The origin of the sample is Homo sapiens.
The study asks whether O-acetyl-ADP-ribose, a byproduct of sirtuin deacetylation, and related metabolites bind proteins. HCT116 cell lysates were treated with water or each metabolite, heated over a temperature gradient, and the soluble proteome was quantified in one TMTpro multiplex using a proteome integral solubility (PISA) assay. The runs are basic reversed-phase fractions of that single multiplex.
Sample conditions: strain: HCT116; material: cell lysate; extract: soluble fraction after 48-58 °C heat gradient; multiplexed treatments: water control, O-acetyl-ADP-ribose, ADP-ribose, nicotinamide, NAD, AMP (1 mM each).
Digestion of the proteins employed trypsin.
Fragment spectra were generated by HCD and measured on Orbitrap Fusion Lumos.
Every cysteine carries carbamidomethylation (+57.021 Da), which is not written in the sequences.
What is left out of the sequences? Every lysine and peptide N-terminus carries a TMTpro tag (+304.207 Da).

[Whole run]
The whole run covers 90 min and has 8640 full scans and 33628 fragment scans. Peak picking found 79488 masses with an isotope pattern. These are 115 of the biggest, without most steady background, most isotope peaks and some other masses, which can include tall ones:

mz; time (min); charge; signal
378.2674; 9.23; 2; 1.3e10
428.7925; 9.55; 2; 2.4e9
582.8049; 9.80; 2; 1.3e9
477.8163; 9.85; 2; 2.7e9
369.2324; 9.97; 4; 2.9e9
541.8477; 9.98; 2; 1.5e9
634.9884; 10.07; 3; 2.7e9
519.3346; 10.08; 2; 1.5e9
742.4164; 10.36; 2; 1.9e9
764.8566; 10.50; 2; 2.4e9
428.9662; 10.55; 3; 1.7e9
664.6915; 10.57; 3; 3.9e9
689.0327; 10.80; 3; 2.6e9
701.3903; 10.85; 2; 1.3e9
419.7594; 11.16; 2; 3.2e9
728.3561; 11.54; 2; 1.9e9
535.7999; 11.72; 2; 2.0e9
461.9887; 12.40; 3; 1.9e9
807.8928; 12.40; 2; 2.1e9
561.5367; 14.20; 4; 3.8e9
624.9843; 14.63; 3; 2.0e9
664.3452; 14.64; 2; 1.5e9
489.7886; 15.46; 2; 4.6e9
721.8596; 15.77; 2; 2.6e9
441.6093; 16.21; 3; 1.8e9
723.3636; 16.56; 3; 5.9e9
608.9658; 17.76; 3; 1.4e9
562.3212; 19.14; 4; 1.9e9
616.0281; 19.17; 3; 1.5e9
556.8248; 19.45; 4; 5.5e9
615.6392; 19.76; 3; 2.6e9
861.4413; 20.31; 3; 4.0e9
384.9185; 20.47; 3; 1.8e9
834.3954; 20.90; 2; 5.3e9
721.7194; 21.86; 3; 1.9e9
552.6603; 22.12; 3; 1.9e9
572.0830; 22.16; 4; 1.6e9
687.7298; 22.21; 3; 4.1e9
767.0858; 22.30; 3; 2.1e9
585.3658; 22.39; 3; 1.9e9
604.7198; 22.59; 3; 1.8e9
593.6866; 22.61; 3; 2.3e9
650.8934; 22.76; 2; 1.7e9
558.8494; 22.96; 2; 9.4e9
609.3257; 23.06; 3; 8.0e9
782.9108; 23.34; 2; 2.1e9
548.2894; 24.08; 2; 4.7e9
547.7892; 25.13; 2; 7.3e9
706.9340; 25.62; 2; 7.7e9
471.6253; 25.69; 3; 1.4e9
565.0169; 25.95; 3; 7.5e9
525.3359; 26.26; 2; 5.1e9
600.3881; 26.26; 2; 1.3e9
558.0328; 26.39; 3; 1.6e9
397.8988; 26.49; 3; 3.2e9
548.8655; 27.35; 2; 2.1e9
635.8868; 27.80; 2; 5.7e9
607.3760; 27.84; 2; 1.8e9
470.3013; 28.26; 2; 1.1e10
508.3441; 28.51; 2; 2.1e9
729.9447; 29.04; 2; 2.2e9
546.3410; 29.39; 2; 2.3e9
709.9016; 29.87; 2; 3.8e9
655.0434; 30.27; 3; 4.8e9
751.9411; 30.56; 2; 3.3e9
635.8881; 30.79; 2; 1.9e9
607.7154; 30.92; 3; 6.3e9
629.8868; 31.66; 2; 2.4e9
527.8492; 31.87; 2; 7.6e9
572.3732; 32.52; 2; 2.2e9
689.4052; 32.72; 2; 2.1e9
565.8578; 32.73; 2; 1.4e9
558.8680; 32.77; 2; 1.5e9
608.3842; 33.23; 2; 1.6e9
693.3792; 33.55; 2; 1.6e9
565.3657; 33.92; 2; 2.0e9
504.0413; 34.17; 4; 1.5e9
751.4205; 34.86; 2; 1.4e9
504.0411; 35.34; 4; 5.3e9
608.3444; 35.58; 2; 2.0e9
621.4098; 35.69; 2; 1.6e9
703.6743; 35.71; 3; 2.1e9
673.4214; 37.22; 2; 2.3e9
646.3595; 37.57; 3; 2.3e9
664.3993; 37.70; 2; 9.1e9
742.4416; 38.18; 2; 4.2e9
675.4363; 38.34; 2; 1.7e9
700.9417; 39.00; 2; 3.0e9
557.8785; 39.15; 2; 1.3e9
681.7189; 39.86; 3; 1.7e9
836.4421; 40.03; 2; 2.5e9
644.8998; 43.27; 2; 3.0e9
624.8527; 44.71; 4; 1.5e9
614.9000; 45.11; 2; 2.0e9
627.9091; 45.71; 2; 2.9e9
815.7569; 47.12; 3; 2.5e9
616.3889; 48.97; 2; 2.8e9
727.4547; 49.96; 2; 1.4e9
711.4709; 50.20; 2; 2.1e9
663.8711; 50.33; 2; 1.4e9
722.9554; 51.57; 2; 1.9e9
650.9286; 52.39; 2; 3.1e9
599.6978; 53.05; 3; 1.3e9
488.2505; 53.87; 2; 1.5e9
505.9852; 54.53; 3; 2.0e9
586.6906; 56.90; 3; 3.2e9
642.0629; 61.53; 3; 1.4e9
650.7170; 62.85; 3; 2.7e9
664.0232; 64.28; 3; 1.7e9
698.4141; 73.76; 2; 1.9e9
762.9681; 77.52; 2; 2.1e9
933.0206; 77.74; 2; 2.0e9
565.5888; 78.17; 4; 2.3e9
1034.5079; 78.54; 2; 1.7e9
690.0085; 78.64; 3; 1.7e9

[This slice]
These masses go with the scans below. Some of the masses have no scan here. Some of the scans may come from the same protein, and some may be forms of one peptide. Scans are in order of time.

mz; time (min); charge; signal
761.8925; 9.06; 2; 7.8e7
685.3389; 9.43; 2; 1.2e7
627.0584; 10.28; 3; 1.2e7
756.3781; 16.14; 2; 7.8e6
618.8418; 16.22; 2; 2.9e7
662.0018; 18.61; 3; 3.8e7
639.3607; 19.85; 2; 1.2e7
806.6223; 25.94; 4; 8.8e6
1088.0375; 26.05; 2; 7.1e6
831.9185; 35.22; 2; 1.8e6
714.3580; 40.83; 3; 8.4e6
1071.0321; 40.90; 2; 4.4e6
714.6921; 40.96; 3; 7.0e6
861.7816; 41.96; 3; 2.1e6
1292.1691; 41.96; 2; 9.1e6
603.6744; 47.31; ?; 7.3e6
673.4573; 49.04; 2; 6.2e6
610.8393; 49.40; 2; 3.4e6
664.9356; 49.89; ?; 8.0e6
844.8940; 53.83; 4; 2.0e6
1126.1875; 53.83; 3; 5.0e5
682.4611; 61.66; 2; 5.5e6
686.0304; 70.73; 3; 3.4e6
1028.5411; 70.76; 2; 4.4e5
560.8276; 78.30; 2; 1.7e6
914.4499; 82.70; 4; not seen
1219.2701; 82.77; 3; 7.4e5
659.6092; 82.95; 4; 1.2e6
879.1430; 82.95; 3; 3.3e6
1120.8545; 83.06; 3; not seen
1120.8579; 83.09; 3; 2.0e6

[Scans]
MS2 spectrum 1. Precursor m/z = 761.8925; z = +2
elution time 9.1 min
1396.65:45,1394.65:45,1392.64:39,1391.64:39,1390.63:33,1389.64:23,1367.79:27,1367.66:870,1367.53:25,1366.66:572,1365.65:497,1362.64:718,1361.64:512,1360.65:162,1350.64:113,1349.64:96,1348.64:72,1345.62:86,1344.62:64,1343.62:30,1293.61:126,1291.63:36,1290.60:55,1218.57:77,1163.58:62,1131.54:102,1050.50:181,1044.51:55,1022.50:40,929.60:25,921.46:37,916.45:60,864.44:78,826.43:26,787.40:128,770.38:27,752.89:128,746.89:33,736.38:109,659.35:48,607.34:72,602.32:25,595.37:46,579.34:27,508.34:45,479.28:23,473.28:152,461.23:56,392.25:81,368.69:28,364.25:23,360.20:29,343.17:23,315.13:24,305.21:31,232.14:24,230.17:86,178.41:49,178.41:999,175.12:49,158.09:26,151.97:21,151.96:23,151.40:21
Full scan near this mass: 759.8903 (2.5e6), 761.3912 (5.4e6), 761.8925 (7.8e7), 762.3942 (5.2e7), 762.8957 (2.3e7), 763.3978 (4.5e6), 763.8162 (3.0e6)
Proposed peptides:
1. SSQEQGELQGR [almost certain, 99%]
Protein: Huntingtin-interacting protein 1-related protein (HIP1R, O75146)
Peaks accounted for: 175.12 [y1]; 232.14 [y2]; 360.20 [y3]; 473.28 [y4]; 602.32 [y5]; 659.35 [y6]; 787.40 [y7]; 916.45 [y8]; 1044.51 [y9]; 1131.54 [y10]; 392.25 [b1]; 479.28 [b2]; 607.34 [b3]; 736.38 [b4]; 864.44 [b5]; 921.46 [b6]; 1050.50 [b7]; 1163.58 [b8]; 158.09 [y1-NH3]; 343.17 [y3-NH3]; 770.38 [y7-NH3]; 364.25 [a1]; 579.34 [a3]; 1022.50 [a7]; 752.89 [precursor-H2O 2+]; 315.13 [internal EQG]; 305.21 [tag ion]

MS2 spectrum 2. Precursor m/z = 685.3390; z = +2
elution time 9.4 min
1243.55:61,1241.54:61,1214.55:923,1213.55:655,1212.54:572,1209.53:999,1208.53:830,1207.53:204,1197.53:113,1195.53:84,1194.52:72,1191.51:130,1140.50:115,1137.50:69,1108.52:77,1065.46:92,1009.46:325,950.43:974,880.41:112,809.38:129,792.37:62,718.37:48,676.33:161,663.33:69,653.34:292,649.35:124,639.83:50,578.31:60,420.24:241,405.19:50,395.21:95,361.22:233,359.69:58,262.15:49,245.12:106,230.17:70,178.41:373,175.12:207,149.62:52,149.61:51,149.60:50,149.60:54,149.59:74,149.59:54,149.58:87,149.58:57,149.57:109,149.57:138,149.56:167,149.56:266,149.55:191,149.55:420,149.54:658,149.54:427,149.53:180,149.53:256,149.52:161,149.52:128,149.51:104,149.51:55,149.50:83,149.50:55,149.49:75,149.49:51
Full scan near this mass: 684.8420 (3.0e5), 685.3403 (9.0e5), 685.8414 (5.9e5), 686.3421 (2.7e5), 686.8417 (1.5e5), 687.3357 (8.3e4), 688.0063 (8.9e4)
Proposed peptides:
1. DGTACAEVSR [almost certain, 99%]
Protein: Lanosterol synthase (LSS, P48449)
Peaks accounted for: 175.12 [y1]; 262.15 [y2]; 361.22 [y3]; 792.37 [y7]; 950.43 [y9]; 420.24 [b1]; 578.31 [b3]; 649.35 [b4]; 809.38 [b5]; 880.41 [b6]; 1009.46 [b7]; 1108.52 [b8]; 245.12 [y2-NH3]; 676.33 [precursor-H2O 2+]

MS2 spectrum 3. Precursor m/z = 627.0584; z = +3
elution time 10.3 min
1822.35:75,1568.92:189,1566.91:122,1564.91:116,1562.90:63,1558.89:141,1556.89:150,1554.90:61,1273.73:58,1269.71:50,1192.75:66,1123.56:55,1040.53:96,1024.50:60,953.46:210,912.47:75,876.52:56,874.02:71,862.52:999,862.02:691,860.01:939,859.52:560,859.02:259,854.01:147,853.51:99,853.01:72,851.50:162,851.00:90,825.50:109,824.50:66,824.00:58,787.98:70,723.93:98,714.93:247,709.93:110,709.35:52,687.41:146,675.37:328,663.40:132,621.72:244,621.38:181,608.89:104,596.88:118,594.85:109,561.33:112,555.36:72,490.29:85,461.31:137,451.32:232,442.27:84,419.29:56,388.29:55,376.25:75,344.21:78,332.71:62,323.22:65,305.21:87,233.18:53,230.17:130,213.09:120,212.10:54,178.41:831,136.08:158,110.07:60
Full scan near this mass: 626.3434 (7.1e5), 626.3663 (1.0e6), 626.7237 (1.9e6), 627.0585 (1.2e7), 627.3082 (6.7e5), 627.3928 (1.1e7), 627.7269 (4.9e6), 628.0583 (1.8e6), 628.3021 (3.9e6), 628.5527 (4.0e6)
Proposed peptides:
1. RPEPKPDK [highly likely, 85%]
Protein: SH3 and PX domain-containing protein 2B (SH3PXD2B, A1X283)
Peaks accounted for: 451.32 [y1]; 663.40 [y3]; 1192.75 [y5]; 596.88 [y5 2+]; 709.93 [y7 2+]; 461.31 [b1]; 687.41 [b3]; 344.21 [b3 2+]; 608.89 [b5 2+]; 714.93 [b7 2+]; 621.38 [precursor-NH3 3+]; 305.21 [tag ion]; 621.72 [precursor-NH3 3+ 13C]

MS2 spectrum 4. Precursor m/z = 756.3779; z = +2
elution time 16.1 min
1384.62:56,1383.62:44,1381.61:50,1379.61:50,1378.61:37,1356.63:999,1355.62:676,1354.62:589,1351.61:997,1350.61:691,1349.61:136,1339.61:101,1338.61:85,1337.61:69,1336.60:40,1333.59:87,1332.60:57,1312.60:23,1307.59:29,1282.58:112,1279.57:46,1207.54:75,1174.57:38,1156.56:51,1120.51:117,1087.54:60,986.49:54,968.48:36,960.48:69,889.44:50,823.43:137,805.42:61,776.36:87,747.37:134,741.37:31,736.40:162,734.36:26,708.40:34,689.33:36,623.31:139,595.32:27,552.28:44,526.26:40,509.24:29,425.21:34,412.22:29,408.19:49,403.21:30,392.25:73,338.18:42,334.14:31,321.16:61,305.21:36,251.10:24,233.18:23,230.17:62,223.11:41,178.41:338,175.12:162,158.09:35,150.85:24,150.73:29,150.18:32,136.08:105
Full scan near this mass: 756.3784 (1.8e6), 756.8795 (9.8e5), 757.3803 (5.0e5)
Proposed peptides:
1. SCAISYTSYR [almost certain, 99%]
Protein: Lanosterol synthase (LSS, P48449)
Peaks accounted for: 175.12 [y1]; 338.18 [y2]; 425.21 [y3]; 526.26 [y4]; 689.33 [y5]; 776.36 [y6]; 889.44 [y7]; 960.48 [y8]; 1120.51 [y9]; 392.25 [b1]; 552.28 [b2]; 623.31 [b3]; 736.40 [b4]; 823.43 [b5]; 986.49 [b6]; 1087.54 [b7]; 1174.57 [b8]; 158.09 [y1-NH3]; 321.16 [y2-NH3]; 408.19 [y3-NH3]; 509.24 [y4-NH3]; 805.42 [b5-H2O]; 968.48 [b6-H2O]; 1156.56 [b8-H2O]; 595.32 [a3]; 708.40 [a4]; 747.37 [precursor-H2O 2+]; 136.08 [Imm-Y]; 305.21 [tag ion]

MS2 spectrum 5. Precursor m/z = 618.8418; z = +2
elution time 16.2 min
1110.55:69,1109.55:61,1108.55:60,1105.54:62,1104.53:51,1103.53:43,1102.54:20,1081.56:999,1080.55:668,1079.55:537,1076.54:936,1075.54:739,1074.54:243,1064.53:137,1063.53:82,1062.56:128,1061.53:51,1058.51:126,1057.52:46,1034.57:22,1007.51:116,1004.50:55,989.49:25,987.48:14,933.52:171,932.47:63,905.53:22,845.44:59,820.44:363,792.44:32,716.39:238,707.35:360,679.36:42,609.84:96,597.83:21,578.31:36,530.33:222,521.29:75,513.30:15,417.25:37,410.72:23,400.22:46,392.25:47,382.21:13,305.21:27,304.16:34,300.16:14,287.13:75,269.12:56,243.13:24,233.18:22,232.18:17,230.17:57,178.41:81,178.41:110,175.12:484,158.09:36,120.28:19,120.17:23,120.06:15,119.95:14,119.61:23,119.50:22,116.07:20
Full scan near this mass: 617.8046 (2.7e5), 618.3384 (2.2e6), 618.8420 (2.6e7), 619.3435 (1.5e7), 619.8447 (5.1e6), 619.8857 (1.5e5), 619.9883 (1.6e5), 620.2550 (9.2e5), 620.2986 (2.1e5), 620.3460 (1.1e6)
Proposed peptides:
1. SEGELLER [almost certain, 99%]
Protein: SH3 and PX domain-containing protein 2B (SH3PXD2B, A1X283)
Peaks accounted for: 175.12 [y1]; 304.16 [y2]; 417.25 [y3]; 530.33 [y4]; 716.39 [y6]; 845.44 [y7]; 392.25 [b1]; 521.29 [b2]; 578.31 [b3]; 707.35 [b4]; 820.44 [b5]; 933.52 [b6]; 1062.56 [b7]; 158.09 [y1-NH3]; 287.13 [y2-NH3]; 400.22 [y3-NH3]; 513.30 [y4-NH3]; 679.36 [a4]; 792.44 [a5]; 905.53 [a6]; 1034.57 [a7]; 609.84 [precursor-H2O 2+]; 300.16 [internal GEL]; 305.21 [tag ion]

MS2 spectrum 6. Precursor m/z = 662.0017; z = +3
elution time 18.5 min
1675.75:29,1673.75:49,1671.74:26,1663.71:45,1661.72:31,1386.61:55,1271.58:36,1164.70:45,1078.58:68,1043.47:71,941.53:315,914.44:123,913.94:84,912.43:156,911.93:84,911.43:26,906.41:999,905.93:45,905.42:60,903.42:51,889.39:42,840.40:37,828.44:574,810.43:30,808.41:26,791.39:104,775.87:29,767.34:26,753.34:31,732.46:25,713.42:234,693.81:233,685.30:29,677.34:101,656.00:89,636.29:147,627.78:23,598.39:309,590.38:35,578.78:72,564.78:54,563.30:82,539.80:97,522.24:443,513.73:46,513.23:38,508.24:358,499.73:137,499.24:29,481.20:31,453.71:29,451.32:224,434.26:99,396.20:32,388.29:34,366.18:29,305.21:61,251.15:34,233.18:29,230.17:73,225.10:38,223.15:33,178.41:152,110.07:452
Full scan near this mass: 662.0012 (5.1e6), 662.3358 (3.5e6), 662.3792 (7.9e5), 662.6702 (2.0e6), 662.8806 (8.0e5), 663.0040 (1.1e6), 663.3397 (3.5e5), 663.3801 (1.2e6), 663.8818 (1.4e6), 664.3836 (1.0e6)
Proposed peptides:
1. EENNDHLDDFK [almost certain, 99%]
Protein: Ubiquitin carboxyl-terminal hydrolase 8 (USP8, P40818)
Peaks accounted for: 451.32 [y1]; 598.39 [y2]; 713.42 [y3]; 828.44 [y4]; 941.53 [y5]; 1078.58 [y6]; 539.80 [y6 2+]; 775.87 [y10 2+]; 434.26 [b1]; 563.30 [b2]; 677.34 [b3]; 791.39 [b4]; 906.41 [b5]; 1043.47 [b6]; 522.24 [b6 2+]; 578.78 [b7 2+]; 1271.58 [b8]; 636.29 [b8 2+]; 1386.61 [b9]; 693.81 [b9 2+]; 767.34 [b10 2+]; 810.43 [y4-H2O]; 889.39 [b5-NH3]; 513.23 [b6-H2O 2+]; 513.73 [b6-NH3 2+]; 627.78 [b8-NH3 2+]; 685.30 [b9-NH3 2+]; 656.00 [precursor-H2O 3+]; 223.15 [internal HL-CO]; 251.15 [internal HL]; 366.18 [internal DHL]; 481.20 [internal DHLD]; 110.07 [Imm-H]; 305.21 [tag ion]

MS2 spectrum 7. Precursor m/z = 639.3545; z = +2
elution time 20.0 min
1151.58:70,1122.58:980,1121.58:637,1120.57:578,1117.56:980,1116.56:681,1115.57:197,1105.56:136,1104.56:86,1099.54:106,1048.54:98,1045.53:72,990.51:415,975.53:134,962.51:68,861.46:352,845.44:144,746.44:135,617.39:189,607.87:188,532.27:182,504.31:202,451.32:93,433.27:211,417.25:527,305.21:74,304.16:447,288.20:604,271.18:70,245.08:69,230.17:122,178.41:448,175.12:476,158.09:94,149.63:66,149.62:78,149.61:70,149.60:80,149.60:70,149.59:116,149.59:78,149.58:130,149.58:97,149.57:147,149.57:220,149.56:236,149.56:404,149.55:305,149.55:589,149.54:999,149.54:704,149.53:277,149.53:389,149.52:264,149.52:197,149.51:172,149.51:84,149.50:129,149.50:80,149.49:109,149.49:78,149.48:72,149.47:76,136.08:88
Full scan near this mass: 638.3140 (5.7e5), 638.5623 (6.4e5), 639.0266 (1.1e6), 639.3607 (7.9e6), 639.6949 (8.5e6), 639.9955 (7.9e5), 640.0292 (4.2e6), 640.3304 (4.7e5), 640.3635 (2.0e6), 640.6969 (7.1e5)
Proposed peptides:
1. QAIEDELR [almost certain, 98%]
Protein: E3 ubiquitin-protein ligase BRE1A (RNF20, Q5VTR2)
Peaks accounted for: 175.12 [y1]; 288.20 [y2]; 417.25 [y3]; 532.27 [y4]; 845.44 [y7]; 433.27 [b1]; 504.31 [b2]; 617.39 [b3]; 746.44 [b4]; 861.46 [b5]; 990.51 [b6]; 158.09 [y1-NH3]; 271.18 [y2-NH3]; 962.51 [a6]; 305.21 [tag ion]

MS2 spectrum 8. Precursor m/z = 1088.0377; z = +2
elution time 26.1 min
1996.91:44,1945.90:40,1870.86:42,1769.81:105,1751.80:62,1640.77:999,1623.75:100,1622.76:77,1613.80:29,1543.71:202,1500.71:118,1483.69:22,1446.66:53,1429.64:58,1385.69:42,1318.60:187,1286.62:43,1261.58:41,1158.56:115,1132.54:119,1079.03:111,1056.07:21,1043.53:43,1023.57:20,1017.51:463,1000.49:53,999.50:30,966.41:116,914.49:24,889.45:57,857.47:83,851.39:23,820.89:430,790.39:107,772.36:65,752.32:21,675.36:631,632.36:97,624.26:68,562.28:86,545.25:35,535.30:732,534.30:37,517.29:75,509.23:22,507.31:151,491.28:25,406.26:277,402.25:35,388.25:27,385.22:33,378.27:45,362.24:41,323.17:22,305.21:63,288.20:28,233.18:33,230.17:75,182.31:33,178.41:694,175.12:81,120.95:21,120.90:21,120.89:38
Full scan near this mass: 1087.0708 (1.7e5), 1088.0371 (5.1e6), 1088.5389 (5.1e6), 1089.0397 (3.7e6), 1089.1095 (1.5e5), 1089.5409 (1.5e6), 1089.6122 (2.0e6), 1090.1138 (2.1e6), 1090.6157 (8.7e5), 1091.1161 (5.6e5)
Proposed peptides:
1. TEPPQGEDQVDICNLR [almost certain, 99%]
Protein: SH3 and PX domain-containing protein 2B (SH3PXD2B, A1X283)
Peaks accounted for: 175.12 [y1]; 288.20 [y2]; 402.25 [y3]; 562.28 [y4]; 675.36 [y5]; 790.39 [y6]; 889.45 [y7]; 1017.51 [y8]; 1132.54 [y9]; 1261.58 [y10]; 1318.60 [y11]; 1446.66 [y12]; 1543.71 [y13]; 772.36 [y13 2+]; 1640.77 [y14]; 820.89 [y14 2+]; 1769.81 [y15]; 406.26 [b1]; 535.30 [b2]; 632.36 [b3]; 857.47 [b5]; 914.49 [b6]; 1043.53 [b7]; 1158.56 [b8]; 1286.62 [b9]; 1385.69 [b10]; 1500.71 [b11]; 1613.80 [b12]; 385.22 [y3-NH3]; 545.25 [y4-NH3]; 999.50 [y8-H2O]; 1000.49 [y8-NH3]; 1429.64 [y12-NH3]; 1622.76 [y14-H2O]; 1623.75 [y14-NH3]; 1751.80 [y15-H2O]; 517.29 [b2-H2O]; 1483.69 [b11-NH3]; 1870.86 [b14-NH3]; 378.27 [a1]; 507.31 [a2]; 1079.03 [precursor-H2O 2+]; 323.17 [internal PPQ]; 509.23 [internal PPQGE]; 624.26 [internal PPQGED]; 305.21 [tag ion]

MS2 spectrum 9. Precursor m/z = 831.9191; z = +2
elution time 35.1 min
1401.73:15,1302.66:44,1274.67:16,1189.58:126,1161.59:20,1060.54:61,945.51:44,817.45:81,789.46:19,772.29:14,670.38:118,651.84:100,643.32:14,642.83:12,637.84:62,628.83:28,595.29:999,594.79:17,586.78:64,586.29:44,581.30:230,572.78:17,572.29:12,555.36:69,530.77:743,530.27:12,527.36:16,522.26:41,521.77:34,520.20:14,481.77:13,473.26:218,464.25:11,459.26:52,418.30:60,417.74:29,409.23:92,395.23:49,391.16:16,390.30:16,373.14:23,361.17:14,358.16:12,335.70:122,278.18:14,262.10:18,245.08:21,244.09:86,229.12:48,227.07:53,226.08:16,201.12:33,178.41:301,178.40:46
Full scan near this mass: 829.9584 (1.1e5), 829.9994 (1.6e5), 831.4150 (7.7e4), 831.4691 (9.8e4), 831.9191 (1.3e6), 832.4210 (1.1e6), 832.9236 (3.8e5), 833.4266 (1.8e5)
Proposed peptides:
1. LHDFQDEIVEN [almost certain, 99%]
Protein: E3 ubiquitin-protein ligase BRE1A (RNF20, Q5VTR2)
Peaks accounted for: 262.10 [y2]; 361.17 [y3]; 418.30 [b1]; 555.36 [b2]; 670.38 [b3]; 817.45 [b4]; 945.51 [b5]; 473.26 [b5 2+]; 1060.54 [b6]; 530.77 [b6 2+]; 1189.58 [b7]; 595.29 [b7 2+]; 1302.66 [b8]; 651.84 [b8 2+]; 1401.73 [b9]; 244.09 [y2-H2O]; 245.08 [y2-NH3]; 464.25 [b5-H2O 2+]; 521.77 [b6-H2O 2+]; 522.26 [b6-NH3 2+]; 586.29 [b7-H2O 2+]; 586.78 [b7-NH3 2+]; 642.83 [b8-H2O 2+]; 643.32 [b8-NH3 2+]; 390.30 [a1]; 527.36 [a2]; 789.46 [a4]; 1161.59 [a7]; 1274.67 [a8]; 201.12 [internal VE-CO]; 229.12 [internal VE]; 358.16 [internal DEI]; 373.14 [internal QDE]; 391.16 [internal DFQ]; 520.20 [internal FQDE]

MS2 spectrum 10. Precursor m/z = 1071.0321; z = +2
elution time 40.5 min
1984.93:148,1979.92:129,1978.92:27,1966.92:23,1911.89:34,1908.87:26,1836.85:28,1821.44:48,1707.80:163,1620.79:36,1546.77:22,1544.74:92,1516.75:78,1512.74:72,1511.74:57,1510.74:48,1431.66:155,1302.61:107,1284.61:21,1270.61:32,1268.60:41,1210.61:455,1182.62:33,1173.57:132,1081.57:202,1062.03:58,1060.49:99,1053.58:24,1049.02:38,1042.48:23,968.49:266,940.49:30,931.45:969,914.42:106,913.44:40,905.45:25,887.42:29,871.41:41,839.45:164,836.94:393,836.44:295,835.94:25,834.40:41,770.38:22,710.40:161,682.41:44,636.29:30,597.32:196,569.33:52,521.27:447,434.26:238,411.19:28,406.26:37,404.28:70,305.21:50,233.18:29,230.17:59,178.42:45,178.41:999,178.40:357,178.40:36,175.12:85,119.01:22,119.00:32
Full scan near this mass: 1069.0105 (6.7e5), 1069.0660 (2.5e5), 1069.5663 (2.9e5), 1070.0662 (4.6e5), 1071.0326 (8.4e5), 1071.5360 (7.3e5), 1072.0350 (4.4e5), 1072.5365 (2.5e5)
Proposed peptides:
1. EYIEELEPPTDSSTAR [almost certain, 99%]
Protein: Protein Hook homolog 2 (HOOK2, Q96ED9)
Peaks accounted for: 175.12 [y1]; 521.27 [y5]; 636.29 [y6]; 834.40 [y8]; 931.45 [y9]; 1060.49 [y10]; 1173.57 [y11]; 1302.61 [y12]; 1431.66 [y13]; 1544.74 [y14]; 434.26 [b1]; 597.32 [b2]; 710.40 [b3]; 839.45 [b4]; 968.49 [b5]; 1081.57 [b6]; 1210.61 [b7]; 1620.79 [b11]; 913.44 [y9-H2O]; 914.42 [y9-NH3]; 1042.48 [y10-H2O]; 1284.61 [y12-H2O]; 406.26 [a1]; 569.33 [a2]; 682.41 [a3]; 940.49 [a5]; 1053.58 [a6]; 1182.62 [a7]; 1062.03 [precursor-H2O 2+]; 411.19 [internal PPTD]; 305.21 [tag ion]

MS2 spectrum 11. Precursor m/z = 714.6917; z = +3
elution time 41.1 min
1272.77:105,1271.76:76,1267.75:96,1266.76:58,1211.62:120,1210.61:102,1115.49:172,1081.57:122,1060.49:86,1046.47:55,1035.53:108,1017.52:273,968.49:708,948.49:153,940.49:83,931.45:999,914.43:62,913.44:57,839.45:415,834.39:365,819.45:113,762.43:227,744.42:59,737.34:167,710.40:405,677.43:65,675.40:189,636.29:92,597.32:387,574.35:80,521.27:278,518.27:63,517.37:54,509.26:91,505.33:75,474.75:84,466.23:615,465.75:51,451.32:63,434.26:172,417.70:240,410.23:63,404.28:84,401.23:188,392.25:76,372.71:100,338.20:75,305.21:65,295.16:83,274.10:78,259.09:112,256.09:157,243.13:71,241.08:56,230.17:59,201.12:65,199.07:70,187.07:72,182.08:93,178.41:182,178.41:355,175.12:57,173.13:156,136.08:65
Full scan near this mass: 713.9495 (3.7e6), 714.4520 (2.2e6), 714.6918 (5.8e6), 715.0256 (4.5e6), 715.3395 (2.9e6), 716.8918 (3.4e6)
Proposed peptides:
1. EYIEELEPPTDSSTAR with an M+1 precursor [almost certain, 99%]
Protein: Protein Hook homolog 2 (HOOK2, Q96ED9)
Peaks accounted for: 175.12 [y1]; 521.27 [y5]; 636.29 [y6]; 737.34 [y7]; 834.39 [y8]; 417.70 [y8 2+]; 931.45 [y9]; 466.23 [y9 2+]; 1060.49 [y10]; 434.26 [b1]; 597.32 [b2]; 710.40 [b3]; 839.45 [b4]; 968.49 [b5]; 1081.57 [b6]; 1210.61 [b7]; 913.44 [y9-H2O]; 914.43 [y9-NH3]; 940.49 [a5]; 241.08 [internal EE-H2O]; 243.13 [internal IE]; 259.09 [internal EE]; 136.08 [Imm-Y]; 305.21 [tag ion]; 1211.62 [b7 13C]

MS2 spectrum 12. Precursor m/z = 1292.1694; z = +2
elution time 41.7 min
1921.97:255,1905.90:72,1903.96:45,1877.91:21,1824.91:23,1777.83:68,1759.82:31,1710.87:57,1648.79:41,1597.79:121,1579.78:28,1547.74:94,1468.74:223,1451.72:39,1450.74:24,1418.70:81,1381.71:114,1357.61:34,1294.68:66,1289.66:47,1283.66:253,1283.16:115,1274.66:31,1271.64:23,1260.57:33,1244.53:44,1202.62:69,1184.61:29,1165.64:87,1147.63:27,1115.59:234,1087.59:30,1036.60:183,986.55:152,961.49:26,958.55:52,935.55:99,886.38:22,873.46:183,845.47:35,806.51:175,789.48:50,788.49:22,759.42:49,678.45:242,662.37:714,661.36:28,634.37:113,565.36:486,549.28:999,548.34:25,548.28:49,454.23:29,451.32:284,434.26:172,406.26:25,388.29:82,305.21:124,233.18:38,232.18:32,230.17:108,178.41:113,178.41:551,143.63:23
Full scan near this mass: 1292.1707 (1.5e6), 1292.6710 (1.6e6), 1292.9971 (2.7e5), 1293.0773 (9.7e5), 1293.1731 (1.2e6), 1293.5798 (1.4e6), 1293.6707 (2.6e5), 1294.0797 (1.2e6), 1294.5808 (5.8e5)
Proposed peptides:
1. EDLPNLESSEETEQINK [almost certain, 99%]
Protein: Vacuolar protein sorting-associated protein 35 (VPS35, Q96QK1)
Peaks accounted for: 451.32 [y1]; 565.36 [y2]; 678.45 [y3]; 806.51 [y4]; 935.55 [y5]; 1036.60 [y6]; 1165.64 [y7]; 1294.68 [y8]; 1381.71 [y9]; 1468.74 [y10]; 1597.79 [y11]; 1710.87 [y12]; 1824.91 [y13]; 1921.97 [y14]; 961.49 [y14 2+]; 434.26 [b1]; 549.28 [b2]; 662.37 [b3]; 759.42 [b4]; 873.46 [b5]; 986.55 [b6]; 1115.59 [b7]; 1202.62 [b8]; 1289.66 [b9]; 1418.70 [b10]; 1547.74 [b11]; 1648.79 [b12]; 1777.83 [b13]; 1905.90 [b14]; 548.34 [y2-NH3]; 788.49 [y4-H2O]; 789.48 [y4-NH3]; 1147.63 [y7-H2O]; 1450.74 [y10-H2O]; 1451.72 [y10-NH3]; 1579.78 [y11-H2O]; 1903.96 [y14-H2O]; 1184.61 [b8-H2O]; 1271.64 [b9-H2O]; 1759.82 [b13-H2O]; 406.26 [a1]; 634.37 [a3]; 845.47 [a5]; 958.55 [a6]; 1087.59 [a7]; 1283.16 [precursor-H2O 2+]; 1283.66 [precursor-NH3 2+]; 454.23 [internal PNLE]; 305.21 [tag ion]

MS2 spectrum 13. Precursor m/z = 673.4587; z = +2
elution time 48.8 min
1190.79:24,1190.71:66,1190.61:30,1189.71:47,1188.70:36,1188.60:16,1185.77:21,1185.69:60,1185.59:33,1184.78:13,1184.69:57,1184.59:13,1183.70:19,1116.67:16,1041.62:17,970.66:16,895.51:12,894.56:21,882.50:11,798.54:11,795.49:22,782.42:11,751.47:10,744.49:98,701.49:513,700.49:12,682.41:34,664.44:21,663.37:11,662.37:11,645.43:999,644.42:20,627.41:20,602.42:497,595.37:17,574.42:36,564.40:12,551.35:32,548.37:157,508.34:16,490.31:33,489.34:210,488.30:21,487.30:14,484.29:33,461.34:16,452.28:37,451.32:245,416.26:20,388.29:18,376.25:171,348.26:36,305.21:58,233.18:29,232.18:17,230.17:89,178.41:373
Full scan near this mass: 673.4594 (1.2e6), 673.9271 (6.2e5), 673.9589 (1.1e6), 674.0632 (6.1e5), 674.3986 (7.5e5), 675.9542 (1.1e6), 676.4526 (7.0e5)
Proposed peptides:
1. ALLVPPK [almost certain, 99%]
Protein: SH3 and PX domain-containing protein 2B (SH3PXD2B, A1X283)
Peaks accounted for: 451.32 [y1]; 548.37 [y2]; 645.43 [y3]; 744.49 [y4]; 970.66 [y6]; 376.25 [b1]; 489.34 [b2]; 602.42 [b3]; 701.49 [b4]; 798.54 [b5]; 627.41 [y3-H2O]; 348.26 [a1]; 461.34 [a2]; 574.42 [a3]; 305.21 [tag ion]

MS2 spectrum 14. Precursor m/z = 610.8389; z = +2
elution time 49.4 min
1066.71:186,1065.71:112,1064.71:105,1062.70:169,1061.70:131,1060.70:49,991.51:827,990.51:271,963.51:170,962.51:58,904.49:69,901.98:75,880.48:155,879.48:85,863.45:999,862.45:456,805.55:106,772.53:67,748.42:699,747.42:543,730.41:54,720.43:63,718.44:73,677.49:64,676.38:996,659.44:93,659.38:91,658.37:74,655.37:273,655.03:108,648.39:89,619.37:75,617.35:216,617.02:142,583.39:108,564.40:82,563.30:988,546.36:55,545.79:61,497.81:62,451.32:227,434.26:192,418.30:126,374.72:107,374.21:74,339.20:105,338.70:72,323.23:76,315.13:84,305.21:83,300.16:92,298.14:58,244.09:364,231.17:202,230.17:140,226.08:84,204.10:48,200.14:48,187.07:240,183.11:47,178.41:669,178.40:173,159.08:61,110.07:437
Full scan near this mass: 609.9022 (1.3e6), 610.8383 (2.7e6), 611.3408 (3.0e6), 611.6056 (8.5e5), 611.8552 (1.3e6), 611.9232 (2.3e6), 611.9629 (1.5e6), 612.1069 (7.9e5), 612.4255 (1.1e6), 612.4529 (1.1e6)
Proposed peptides:
1. EELADQVL [almost certain, 98%]
Protein: E3 ubiquitin-protein ligase BRE1A (RNF20, Q5VTR2)
Peaks accounted for: 231.17 [y2]; 658.37 [y6]; 434.26 [b1]; 563.30 [b2]; 676.38 [b3]; 747.42 [b4]; 862.45 [b5]; 990.51 [b6]; 648.39 [a3]; 962.51 [a6]; 300.16 [internal LAD]; 315.13 [internal ADQ]; 305.21 [tag ion]

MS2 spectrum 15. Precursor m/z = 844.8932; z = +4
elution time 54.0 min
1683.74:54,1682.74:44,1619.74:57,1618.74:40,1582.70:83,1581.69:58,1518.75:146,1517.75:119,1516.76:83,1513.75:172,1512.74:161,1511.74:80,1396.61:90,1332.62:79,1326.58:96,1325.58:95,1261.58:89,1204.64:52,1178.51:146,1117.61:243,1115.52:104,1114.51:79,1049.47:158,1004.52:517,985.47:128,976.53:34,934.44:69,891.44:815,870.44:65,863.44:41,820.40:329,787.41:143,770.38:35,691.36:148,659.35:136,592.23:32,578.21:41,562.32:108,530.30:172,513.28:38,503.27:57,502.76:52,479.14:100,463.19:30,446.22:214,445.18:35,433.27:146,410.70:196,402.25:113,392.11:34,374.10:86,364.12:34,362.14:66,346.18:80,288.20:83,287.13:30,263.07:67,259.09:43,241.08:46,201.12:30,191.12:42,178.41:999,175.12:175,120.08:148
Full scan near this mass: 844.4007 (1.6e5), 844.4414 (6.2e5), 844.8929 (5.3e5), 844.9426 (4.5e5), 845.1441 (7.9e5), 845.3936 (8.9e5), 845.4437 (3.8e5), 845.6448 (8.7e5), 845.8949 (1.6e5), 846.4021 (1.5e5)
Proposed peptides:
1. QEEEALLSEM[Oxidation]DVTGQAFEDM[Oxidation]QEQNIR [almost certain, 99%]
Protein: E3 ubiquitin-protein ligase BRE1A (RNF20, Q5VTR2)
Peaks accounted for: 175.12 [y1]; 288.20 [y2]; 402.25 [y3]; 530.30 [y4]; 659.35 [y5]; 787.41 [y6]; 934.44 [y7]; 1049.47 [y8]; 1178.51 [y9]; 1325.58 [y10]; 1396.61 [y11]; 1581.69 [y13]; 1682.74 [y14]; 433.27 [b1]; 562.32 [b2]; 691.36 [b3]; 820.40 [b4]; 891.44 [b5]; 1004.52 [b6]; 1117.61 [b7]; 1204.64 [b8]; 513.28 [y4-NH3]; 770.38 [y6-NH3]; 870.44 [y7-CH4SO]; 985.47 [y8-CH4SO]; 1114.51 [y9-CH4SO]; 1261.58 [y10-CH4SO]; 1332.62 [y11-CH4SO]; 1618.74 [y14-CH4SO]; 863.44 [a5]; 976.53 [a6]; 201.12 [internal LS]; 241.08 [internal EE-H2O]; 259.09 [internal EE]; 263.07 [internal M[Oxidation]D]; 287.13 [internal TGQ]; 362.14 [internal M[Oxidation]DV]; 364.12 [internal SEM[Oxidation]]; 374.10 [internal EM[Oxidation]D-H2O]; 392.11 [internal EM[Oxidation]D]; 463.19 [internal M[Oxidation]DVT]; 479.14 [internal SEM[Oxidation]D]; 120.08 [Imm-F]; 1115.52 [y9-CH4SO 13C]; 1326.58 [y10 13C]; 1582.70 [y13 13C]; 1619.74 [y14-CH4SO 13C]; 1683.74 [y14 13C]

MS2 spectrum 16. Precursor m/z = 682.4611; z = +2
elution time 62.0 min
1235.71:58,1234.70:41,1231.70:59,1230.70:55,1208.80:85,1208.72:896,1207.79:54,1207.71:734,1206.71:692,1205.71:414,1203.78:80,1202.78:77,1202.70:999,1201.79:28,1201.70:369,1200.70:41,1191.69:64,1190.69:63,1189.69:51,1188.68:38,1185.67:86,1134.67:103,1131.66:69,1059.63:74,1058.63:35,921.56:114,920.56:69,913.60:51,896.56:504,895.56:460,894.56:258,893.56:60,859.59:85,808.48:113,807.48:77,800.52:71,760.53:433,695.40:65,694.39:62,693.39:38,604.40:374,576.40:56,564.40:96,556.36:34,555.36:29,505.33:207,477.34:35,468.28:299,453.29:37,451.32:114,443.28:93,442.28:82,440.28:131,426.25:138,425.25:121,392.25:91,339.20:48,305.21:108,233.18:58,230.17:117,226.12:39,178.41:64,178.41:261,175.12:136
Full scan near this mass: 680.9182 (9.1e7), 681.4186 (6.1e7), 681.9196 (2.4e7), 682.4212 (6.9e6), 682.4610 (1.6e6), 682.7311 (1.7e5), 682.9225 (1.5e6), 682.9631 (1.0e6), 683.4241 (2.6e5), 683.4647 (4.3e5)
Proposed peptides:
1. SIVPVLK [highly likely, 95%]
Protein: Cleavage stimulation factor subunit 3 (CSTF3, Q12996)
Peaks accounted for: 451.32 [y1]; 564.40 [y2]; 760.53 [y4]; 859.59 [y5]; 392.25 [b1]; 505.33 [b2]; 604.40 [b3]; 800.52 [b5]; 913.60 [b6]; 477.34 [a2]; 576.40 [a3]; 305.21 [tag ion]

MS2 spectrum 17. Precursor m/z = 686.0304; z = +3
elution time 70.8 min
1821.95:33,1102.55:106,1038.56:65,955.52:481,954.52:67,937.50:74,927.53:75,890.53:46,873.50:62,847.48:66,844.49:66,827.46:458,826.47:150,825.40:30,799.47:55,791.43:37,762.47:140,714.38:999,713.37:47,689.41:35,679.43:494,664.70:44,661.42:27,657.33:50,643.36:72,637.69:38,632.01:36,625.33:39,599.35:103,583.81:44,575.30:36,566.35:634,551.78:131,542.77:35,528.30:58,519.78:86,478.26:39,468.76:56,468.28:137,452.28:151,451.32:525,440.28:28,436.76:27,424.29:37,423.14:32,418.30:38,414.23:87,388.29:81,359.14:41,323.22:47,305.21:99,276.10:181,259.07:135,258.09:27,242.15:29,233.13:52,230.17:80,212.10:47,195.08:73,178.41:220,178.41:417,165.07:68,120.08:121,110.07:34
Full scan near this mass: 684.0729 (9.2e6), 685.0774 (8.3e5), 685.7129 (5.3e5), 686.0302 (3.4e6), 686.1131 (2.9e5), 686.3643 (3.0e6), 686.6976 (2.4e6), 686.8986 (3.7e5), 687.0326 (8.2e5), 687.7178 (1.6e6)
Proposed peptides:
1. FFDLQM[Oxidation]QM[Oxidation]LDK [almost certain, 99%]
Protein: SH3 and PX domain-containing protein 2B (SH3PXD2B, A1X283)
Peaks accounted for: 451.32 [y1]; 566.35 [y2]; 679.43 [y3]; 826.47 [y4]; 954.52 [y5]; 452.28 [b1]; 599.35 [b2]; 714.38 [b3]; 827.46 [b4]; 955.52 [b5]; 1102.55 [b6]; 661.42 [y3-H2O]; 762.47 [y4-CH4SO]; 890.53 [y5-CH4SO]; 468.76 [y5-H2O 2+]; 542.77 [y6-NH3 2+]; 937.50 [b5-H2O]; 1038.56 [b6-CH4SO]; 424.29 [a1]; 799.47 [a4]; 927.53 [a5]; 664.70 [precursor-CH4SO 3+]; 242.15 [internal LQ]; 276.10 [internal QM[Oxidation]]; 423.14 [internal M[Oxidation]QM[Oxidation]]; 120.08 [Imm-F]; 305.21 [tag ion]

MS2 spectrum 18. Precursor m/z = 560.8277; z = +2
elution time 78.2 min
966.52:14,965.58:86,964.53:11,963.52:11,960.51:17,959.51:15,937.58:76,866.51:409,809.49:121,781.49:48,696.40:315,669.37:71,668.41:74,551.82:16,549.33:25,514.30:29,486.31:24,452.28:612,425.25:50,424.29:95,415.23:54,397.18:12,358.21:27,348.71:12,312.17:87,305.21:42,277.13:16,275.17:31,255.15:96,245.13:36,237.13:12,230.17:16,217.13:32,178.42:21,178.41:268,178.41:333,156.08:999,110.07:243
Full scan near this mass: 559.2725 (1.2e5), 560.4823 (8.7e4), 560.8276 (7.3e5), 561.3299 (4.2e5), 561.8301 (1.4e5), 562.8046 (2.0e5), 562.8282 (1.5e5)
Proposed peptides:
1. FPFLGVH [almost certain, 99%]
Protein: L-2-hydroxyglutarate dehydrogenase, mitochondrial (L2HGDH, Q9H9P8)
Peaks accounted for: 156.08 [y1]; 255.15 [y2]; 312.17 [y3]; 425.25 [y4]; 669.37 [y6]; 452.28 [b1]; 549.33 [b2]; 696.40 [b3]; 809.49 [b4]; 866.51 [b5]; 965.58 [b6]; 237.13 [y2-H2O]; 424.29 [a1]; 668.41 [a3]; 781.49 [a4]; 937.58 [a6]; 551.82 [precursor-H2O 2+]; 217.13 [internal PF-CO]; 245.13 [internal PF]; 358.21 [internal PFL]; 415.23 [internal PFLG]; 514.30 [internal PFLGV]; 110.07 [Imm-H]; 305.21 [tag ion]

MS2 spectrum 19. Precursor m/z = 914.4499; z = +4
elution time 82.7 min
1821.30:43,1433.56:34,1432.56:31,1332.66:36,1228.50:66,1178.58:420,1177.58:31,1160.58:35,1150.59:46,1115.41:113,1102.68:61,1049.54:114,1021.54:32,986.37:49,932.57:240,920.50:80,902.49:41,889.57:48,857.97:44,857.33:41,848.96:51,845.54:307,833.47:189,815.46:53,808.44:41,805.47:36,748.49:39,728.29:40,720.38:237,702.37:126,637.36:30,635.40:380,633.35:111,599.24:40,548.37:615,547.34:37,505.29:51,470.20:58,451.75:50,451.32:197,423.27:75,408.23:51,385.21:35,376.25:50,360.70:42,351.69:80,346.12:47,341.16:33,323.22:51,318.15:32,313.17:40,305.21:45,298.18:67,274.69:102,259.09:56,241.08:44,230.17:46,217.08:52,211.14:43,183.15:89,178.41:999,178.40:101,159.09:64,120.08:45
Proposed peptides:
1. AEQSISEEPGWEEEEEELM[Oxidation]GISPISPK [almost certain, 99%]
Protein: BSD domain-containing protein 1 (BSDC1, Q9NW68)
Peaks accounted for: 451.32 [y1]; 548.37 [y2]; 274.69 [y2 2+]; 635.40 [y3]; 748.49 [y4]; 845.54 [y5]; 423.27 [y5 2+]; 932.57 [y6]; 1102.68 [y8]; 376.25 [b1]; 505.29 [b2]; 633.35 [b3]; 720.38 [b4]; 833.47 [b5]; 920.50 [b6]; 1049.54 [b7]; 1178.58 [b8]; 1332.66 [b10]; 702.37 [b4-H2O]; 815.46 [b5-H2O]; 902.49 [b6-H2O]; 1160.58 [b8-H2O]; 805.47 [a5]; 1150.59 [a8]; 183.15 [internal PI-CO]; 211.14 [internal PI]; 217.08 [internal SE]; 241.08 [internal EE-H2O]; 259.09 [internal EE]; 298.18 [internal ISP]; 318.15 [internal LM[Oxidation]G]; 341.16 [internal PGW]; 346.12 [internal SEE]; 385.21 [internal SPIS]; 470.20 [internal EPGW]; 599.24 [internal PGWEE]; 728.29 [internal PGWEEE]; 159.09 [Imm-W]; 305.21 [tag ion]

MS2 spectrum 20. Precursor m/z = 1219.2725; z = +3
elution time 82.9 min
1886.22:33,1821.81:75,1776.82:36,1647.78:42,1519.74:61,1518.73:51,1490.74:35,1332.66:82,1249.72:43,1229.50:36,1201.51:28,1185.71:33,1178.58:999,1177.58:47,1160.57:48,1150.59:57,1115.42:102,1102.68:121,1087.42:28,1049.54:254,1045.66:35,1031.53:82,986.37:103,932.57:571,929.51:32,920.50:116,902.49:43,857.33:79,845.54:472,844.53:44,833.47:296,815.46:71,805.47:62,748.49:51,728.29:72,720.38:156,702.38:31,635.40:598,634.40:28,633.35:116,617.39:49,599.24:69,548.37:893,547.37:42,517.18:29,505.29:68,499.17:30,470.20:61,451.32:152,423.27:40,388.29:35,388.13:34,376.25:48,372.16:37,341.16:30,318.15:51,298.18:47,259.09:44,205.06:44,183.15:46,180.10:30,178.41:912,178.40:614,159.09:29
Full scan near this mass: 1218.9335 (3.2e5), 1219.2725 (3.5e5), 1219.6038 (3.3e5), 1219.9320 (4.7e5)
Proposed peptides:
1. AEQSISEEPGWEEEEEELM[Oxidation]GISPISPK with an M+1 precursor [almost certain, 99%]
Protein: BSD domain-containing protein 1 (BSDC1, Q9NW68)
Peaks accounted for: 451.32 [y1]; 548.37 [y2]; 635.40 [y3]; 748.49 [y4]; 845.54 [y5]; 423.27 [y5 2+]; 932.57 [y6]; 1045.66 [y7]; 1102.68 [y8]; 1249.72 [y9]; 376.25 [b1]; 505.29 [b2]; 633.35 [b3]; 720.38 [b4]; 833.47 [b5]; 920.50 [b6]; 1049.54 [b7]; 1178.58 [b8]; 1332.66 [b10]; 1518.73 [b11]; 1647.78 [b12]; 1776.82 [b13]; 617.39 [y3-H2O]; 1185.71 [y9-CH4SO]; 702.38 [b4-H2O]; 815.46 [b5-H2O]; 902.49 [b6-H2O]; 1031.53 [b7-H2O]; 1160.57 [b8-H2O]; 805.47 [a5]; 1150.59 [a8]; 1490.74 [a11]; 205.06 [internal M[Oxidation]G]; 259.09 [internal EE]; 298.18 [internal ISP]; 318.15 [internal LM[Oxidation]G]; 341.16 [internal PGW]; 388.13 [internal EEE]; 470.20 [internal EPGW]; 517.18 [internal EEEE]; 599.24 [internal PGWEE]; 728.29 [internal PGWEEE]; 159.09 [Imm-W]; 1519.74 [b11 13C]

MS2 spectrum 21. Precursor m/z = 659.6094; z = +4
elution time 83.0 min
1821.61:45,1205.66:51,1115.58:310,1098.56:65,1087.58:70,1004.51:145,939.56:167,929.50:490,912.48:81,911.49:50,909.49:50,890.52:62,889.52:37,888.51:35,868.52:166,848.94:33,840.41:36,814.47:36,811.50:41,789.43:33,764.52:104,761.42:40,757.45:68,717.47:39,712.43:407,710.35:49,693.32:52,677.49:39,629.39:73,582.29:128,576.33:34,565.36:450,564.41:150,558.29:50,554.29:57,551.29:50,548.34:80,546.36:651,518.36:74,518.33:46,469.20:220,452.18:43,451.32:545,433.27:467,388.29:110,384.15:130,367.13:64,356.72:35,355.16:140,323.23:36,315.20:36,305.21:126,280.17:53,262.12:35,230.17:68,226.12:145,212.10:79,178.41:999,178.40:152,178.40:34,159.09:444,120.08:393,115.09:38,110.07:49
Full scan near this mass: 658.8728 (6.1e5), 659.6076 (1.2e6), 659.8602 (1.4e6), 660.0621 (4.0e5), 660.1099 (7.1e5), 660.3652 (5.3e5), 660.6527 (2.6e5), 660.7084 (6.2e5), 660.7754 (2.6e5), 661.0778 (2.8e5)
Proposed peptides:
1. QLPNGDWPQENIAGVFNK [almost certain, 99%]
Protein: Lanosterol synthase (LSS, P48449)
Peaks accounted for: 451.32 [y1]; 565.36 [y2]; 712.43 [y3]; 356.72 [y3 2+]; 811.50 [y4]; 868.52 [y5]; 939.56 [y6]; 433.27 [b1]; 546.36 [b2]; 757.45 [b4]; 814.47 [b5]; 929.50 [b6]; 1115.58 [b7]; 548.34 [y2-NH3]; 912.48 [b6-NH3]; 1098.56 [b7-NH3]; 518.36 [a2]; 1087.58 [a7]; 212.10 [internal PN]; 226.12 [internal PQ]; 262.12 [internal FN]; 355.16 [internal PQE]; 384.15 [internal PNGD]; 469.20 [internal PQEN]; 582.29 [internal PQENI]; 120.08 [Imm-F]; 159.09 [Imm-W]; 305.21 [tag ion]

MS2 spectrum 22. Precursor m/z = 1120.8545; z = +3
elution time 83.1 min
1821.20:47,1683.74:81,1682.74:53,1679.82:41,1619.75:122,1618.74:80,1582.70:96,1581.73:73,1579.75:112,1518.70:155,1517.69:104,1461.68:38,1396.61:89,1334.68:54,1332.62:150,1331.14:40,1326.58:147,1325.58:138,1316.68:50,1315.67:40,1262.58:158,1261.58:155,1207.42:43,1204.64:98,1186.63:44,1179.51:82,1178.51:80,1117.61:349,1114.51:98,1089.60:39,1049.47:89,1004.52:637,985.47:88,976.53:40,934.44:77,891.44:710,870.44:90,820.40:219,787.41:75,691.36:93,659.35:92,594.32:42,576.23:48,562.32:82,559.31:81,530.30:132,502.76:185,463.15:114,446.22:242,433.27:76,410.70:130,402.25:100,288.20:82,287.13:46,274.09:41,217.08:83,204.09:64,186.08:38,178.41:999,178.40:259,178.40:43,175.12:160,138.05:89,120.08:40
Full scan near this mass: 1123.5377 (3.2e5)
Against scan 15, this peptide measures about 16.00 Da lighter. Shared peaks include that scan's y5, y6, y7, y8, y9, y10, y11 and y14.
Proposed peptides:
1. QEEEALLSEMDVTGQAFEDM[Oxidation]QEQNIR [almost certain, 99%]
Protein: E3 ubiquitin-protein ligase BRE1A (RNF20, Q5VTR2)
Peaks accounted for: 175.12 [y1]; 288.20 [y2]; 402.25 [y3]; 530.30 [y4]; 659.35 [y5]; 787.41 [y6]; 934.44 [y7]; 1049.47 [y8]; 1178.51 [y9]; 1325.58 [y10]; 1396.61 [y11]; 1682.74 [y14]; 433.27 [b1]; 562.32 [b2]; 691.36 [b3]; 820.40 [b4]; 891.44 [b5]; 1004.52 [b6]; 1117.61 [b7]; 1204.64 [b8]; 1579.75 [b11]; 870.44 [y7-CH4SO]; 985.47 [y8-CH4SO]; 1114.51 [y9-CH4SO]; 1261.58 [y10-CH4SO]; 1332.62 [y11-CH4SO]; 1517.69 [y13-CH4SO]; 1618.74 [y14-CH4SO]; 1186.63 [b8-H2O]; 1315.67 [b9-H2O]; 976.53 [a6]; 217.08 [internal SE]; 287.13 [internal TGQ]; 463.15 [internal SEMD]; 120.08 [Imm-F]; 1179.51 [y9 13C]; 1262.58 [y10-CH4SO 13C]; 1316.68 [b9-H2O 13C]; 1326.58 [y10 13C]; 1518.70 [y13-CH4SO 13C]; 1619.75 [y14-CH4SO 13C]; 1683.74 [y14 13C]

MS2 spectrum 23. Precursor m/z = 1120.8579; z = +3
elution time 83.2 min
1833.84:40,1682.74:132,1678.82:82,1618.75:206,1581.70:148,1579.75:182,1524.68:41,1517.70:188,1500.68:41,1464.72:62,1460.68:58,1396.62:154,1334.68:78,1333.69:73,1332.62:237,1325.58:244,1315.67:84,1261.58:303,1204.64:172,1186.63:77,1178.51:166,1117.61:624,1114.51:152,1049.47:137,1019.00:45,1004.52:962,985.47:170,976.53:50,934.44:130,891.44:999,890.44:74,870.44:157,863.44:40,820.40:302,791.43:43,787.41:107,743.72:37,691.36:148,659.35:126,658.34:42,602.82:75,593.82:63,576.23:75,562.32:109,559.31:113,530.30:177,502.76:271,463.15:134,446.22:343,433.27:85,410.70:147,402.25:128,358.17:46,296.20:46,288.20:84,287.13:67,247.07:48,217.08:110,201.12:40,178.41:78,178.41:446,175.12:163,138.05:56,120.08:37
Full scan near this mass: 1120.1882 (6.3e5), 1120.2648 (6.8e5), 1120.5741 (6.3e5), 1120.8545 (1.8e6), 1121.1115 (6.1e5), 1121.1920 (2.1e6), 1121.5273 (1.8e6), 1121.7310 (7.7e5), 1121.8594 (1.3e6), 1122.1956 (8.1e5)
The same precursor as scan 22 and at about the same time. The peaks in common include that scan's y5, y6, y7, y8, y9, y10, y11 and y14.
Proposed peptides:
1. QEEEALLSEMDVTGQAFEDM[Oxidation]QEQNIR [almost certain, 99%]
Protein: E3 ubiquitin-protein ligase BRE1A (RNF20, Q5VTR2)
Peaks accounted for: 175.12 [y1]; 288.20 [y2]; 402.25 [y3]; 530.30 [y4]; 659.35 [y5]; 787.41 [y6]; 934.44 [y7]; 1049.47 [y8]; 1178.51 [y9]; 1325.58 [y10]; 1396.62 [y11]; 1524.68 [y12]; 1581.70 [y13]; 1682.74 [y14]; 433.27 [b1]; 562.32 [b2]; 691.36 [b3]; 820.40 [b4]; 891.44 [b5]; 1004.52 [b6]; 1117.61 [b7]; 1204.64 [b8]; 1333.69 [b9]; 1464.72 [b10]; 1579.75 [b11]; 1678.82 [b12]; 870.44 [y7-CH4SO]; 985.47 [y8-CH4SO]; 1114.51 [y9-CH4SO]; 1261.58 [y10-CH4SO]; 1332.62 [y11-CH4SO]; 1460.68 [y12-CH4SO]; 1517.70 [y13-CH4SO]; 1618.75 [y14-CH4SO]; 1186.63 [b8-H2O]; 1315.67 [b9-H2O]; 863.44 [a5]; 976.53 [a6]; 201.12 [internal LS]; 217.08 [internal SE]; 247.07 [internal MD]; 287.13 [internal TGQ]; 358.17 [internal TGQA]; 463.15 [internal SEMD]; 120.08 [Imm-F]; 1334.68 [b9 13C]

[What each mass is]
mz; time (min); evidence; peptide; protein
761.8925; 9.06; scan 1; SSQEQGELQGR; HIP1R
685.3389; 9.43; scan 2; DGTACAEVSR; LSS
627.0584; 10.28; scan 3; RPEPKPDK; SH3PXD2B
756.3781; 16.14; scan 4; SCAISYTSYR; LSS
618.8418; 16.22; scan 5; SEGELLER; SH3PXD2B
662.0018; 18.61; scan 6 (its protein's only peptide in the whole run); EENNDHLDDFK; USP8 (rests on one peptide)
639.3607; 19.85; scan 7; QAIEDELR; RNF20
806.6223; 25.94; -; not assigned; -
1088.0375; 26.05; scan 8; TEPPQGEDQVDICNLR; SH3PXD2B
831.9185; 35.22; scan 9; LHDFQDEIVEN; RNF20
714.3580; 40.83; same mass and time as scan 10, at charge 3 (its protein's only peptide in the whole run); EYIEELEPPTDSSTAR; HOOK2 (rests on one peptide)
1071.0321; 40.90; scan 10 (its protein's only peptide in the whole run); EYIEELEPPTDSSTAR; HOOK2 (rests on one peptide)
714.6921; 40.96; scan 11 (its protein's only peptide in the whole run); EYIEELEPPTDSSTAR with an M+1 precursor; HOOK2 (rests on one peptide)
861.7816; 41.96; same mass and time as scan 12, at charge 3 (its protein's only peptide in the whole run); EDLPNLESSEETEQINK; VPS35 (rests on one peptide)
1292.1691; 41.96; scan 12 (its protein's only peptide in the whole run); EDLPNLESSEETEQINK; VPS35 (rests on one peptide)
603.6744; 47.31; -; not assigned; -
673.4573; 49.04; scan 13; ALLVPPK; SH3PXD2B
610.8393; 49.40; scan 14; EELADQVL; RNF20
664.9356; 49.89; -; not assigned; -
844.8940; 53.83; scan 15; QEEEALLSEM[Oxidation]DVTGQAFEDM[Oxidation]QEQNIR; RNF20
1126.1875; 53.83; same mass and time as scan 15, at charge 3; QEEEALLSEM[Oxidation]DVTGQAFEDM[Oxidation]QEQNIR; RNF20
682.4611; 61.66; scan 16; SIVPVLK; CSTF3
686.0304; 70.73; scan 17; FFDLQM[Oxidation]QM[Oxidation]LDK; SH3PXD2B
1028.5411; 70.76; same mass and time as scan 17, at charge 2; FFDLQM[Oxidation]QM[Oxidation]LDK; SH3PXD2B
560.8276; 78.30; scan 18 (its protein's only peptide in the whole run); FPFLGVH; L2HGDH (rests on one peptide)
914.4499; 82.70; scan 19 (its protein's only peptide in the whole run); AEQSISEEPGWEEEEEELM[Oxidation]GISPISPK; BSDC1 (rests on one peptide)
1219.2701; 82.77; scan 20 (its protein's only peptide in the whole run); AEQSISEEPGWEEEEEELM[Oxidation]GISPISPK with an M+1 precursor; BSDC1 (rests on one peptide)
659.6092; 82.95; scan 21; QLPNGDWPQENIAGVFNK; LSS
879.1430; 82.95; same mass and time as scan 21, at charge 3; QLPNGDWPQENIAGVFNK; LSS
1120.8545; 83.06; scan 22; QEEEALLSEMDVTGQAFEDM[Oxidation]QEQNIR; RNF20
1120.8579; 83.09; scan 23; QEEEALLSEMDVTGQAFEDM[Oxidation]QEQNIR; RNF20

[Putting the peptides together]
- Scans 2, 4 and 21: 3 peptides of Lanosterol synthase (LSS, P48449). These scans cover residues 605-614 and 681-708 of its 732 residues.
- Scans 3, 5, 8, 13 and 17: 5 peptides of SH3 and PX domain-containing protein 2B (SH3PXD2B, A1X283). These scans cover residues 48-58, 532-539, 577-584, 652-667 and 797-803 of its 911 residues.
- Scans 7, 9, 14, 15, 22 and 23: 4 peptides of E3 ubiquitin-protein ligase BRE1A (RNF20, Q5VTR2). These scans cover residues 66-73, 723-748, 782-789 and 858-868 of its 975 residues.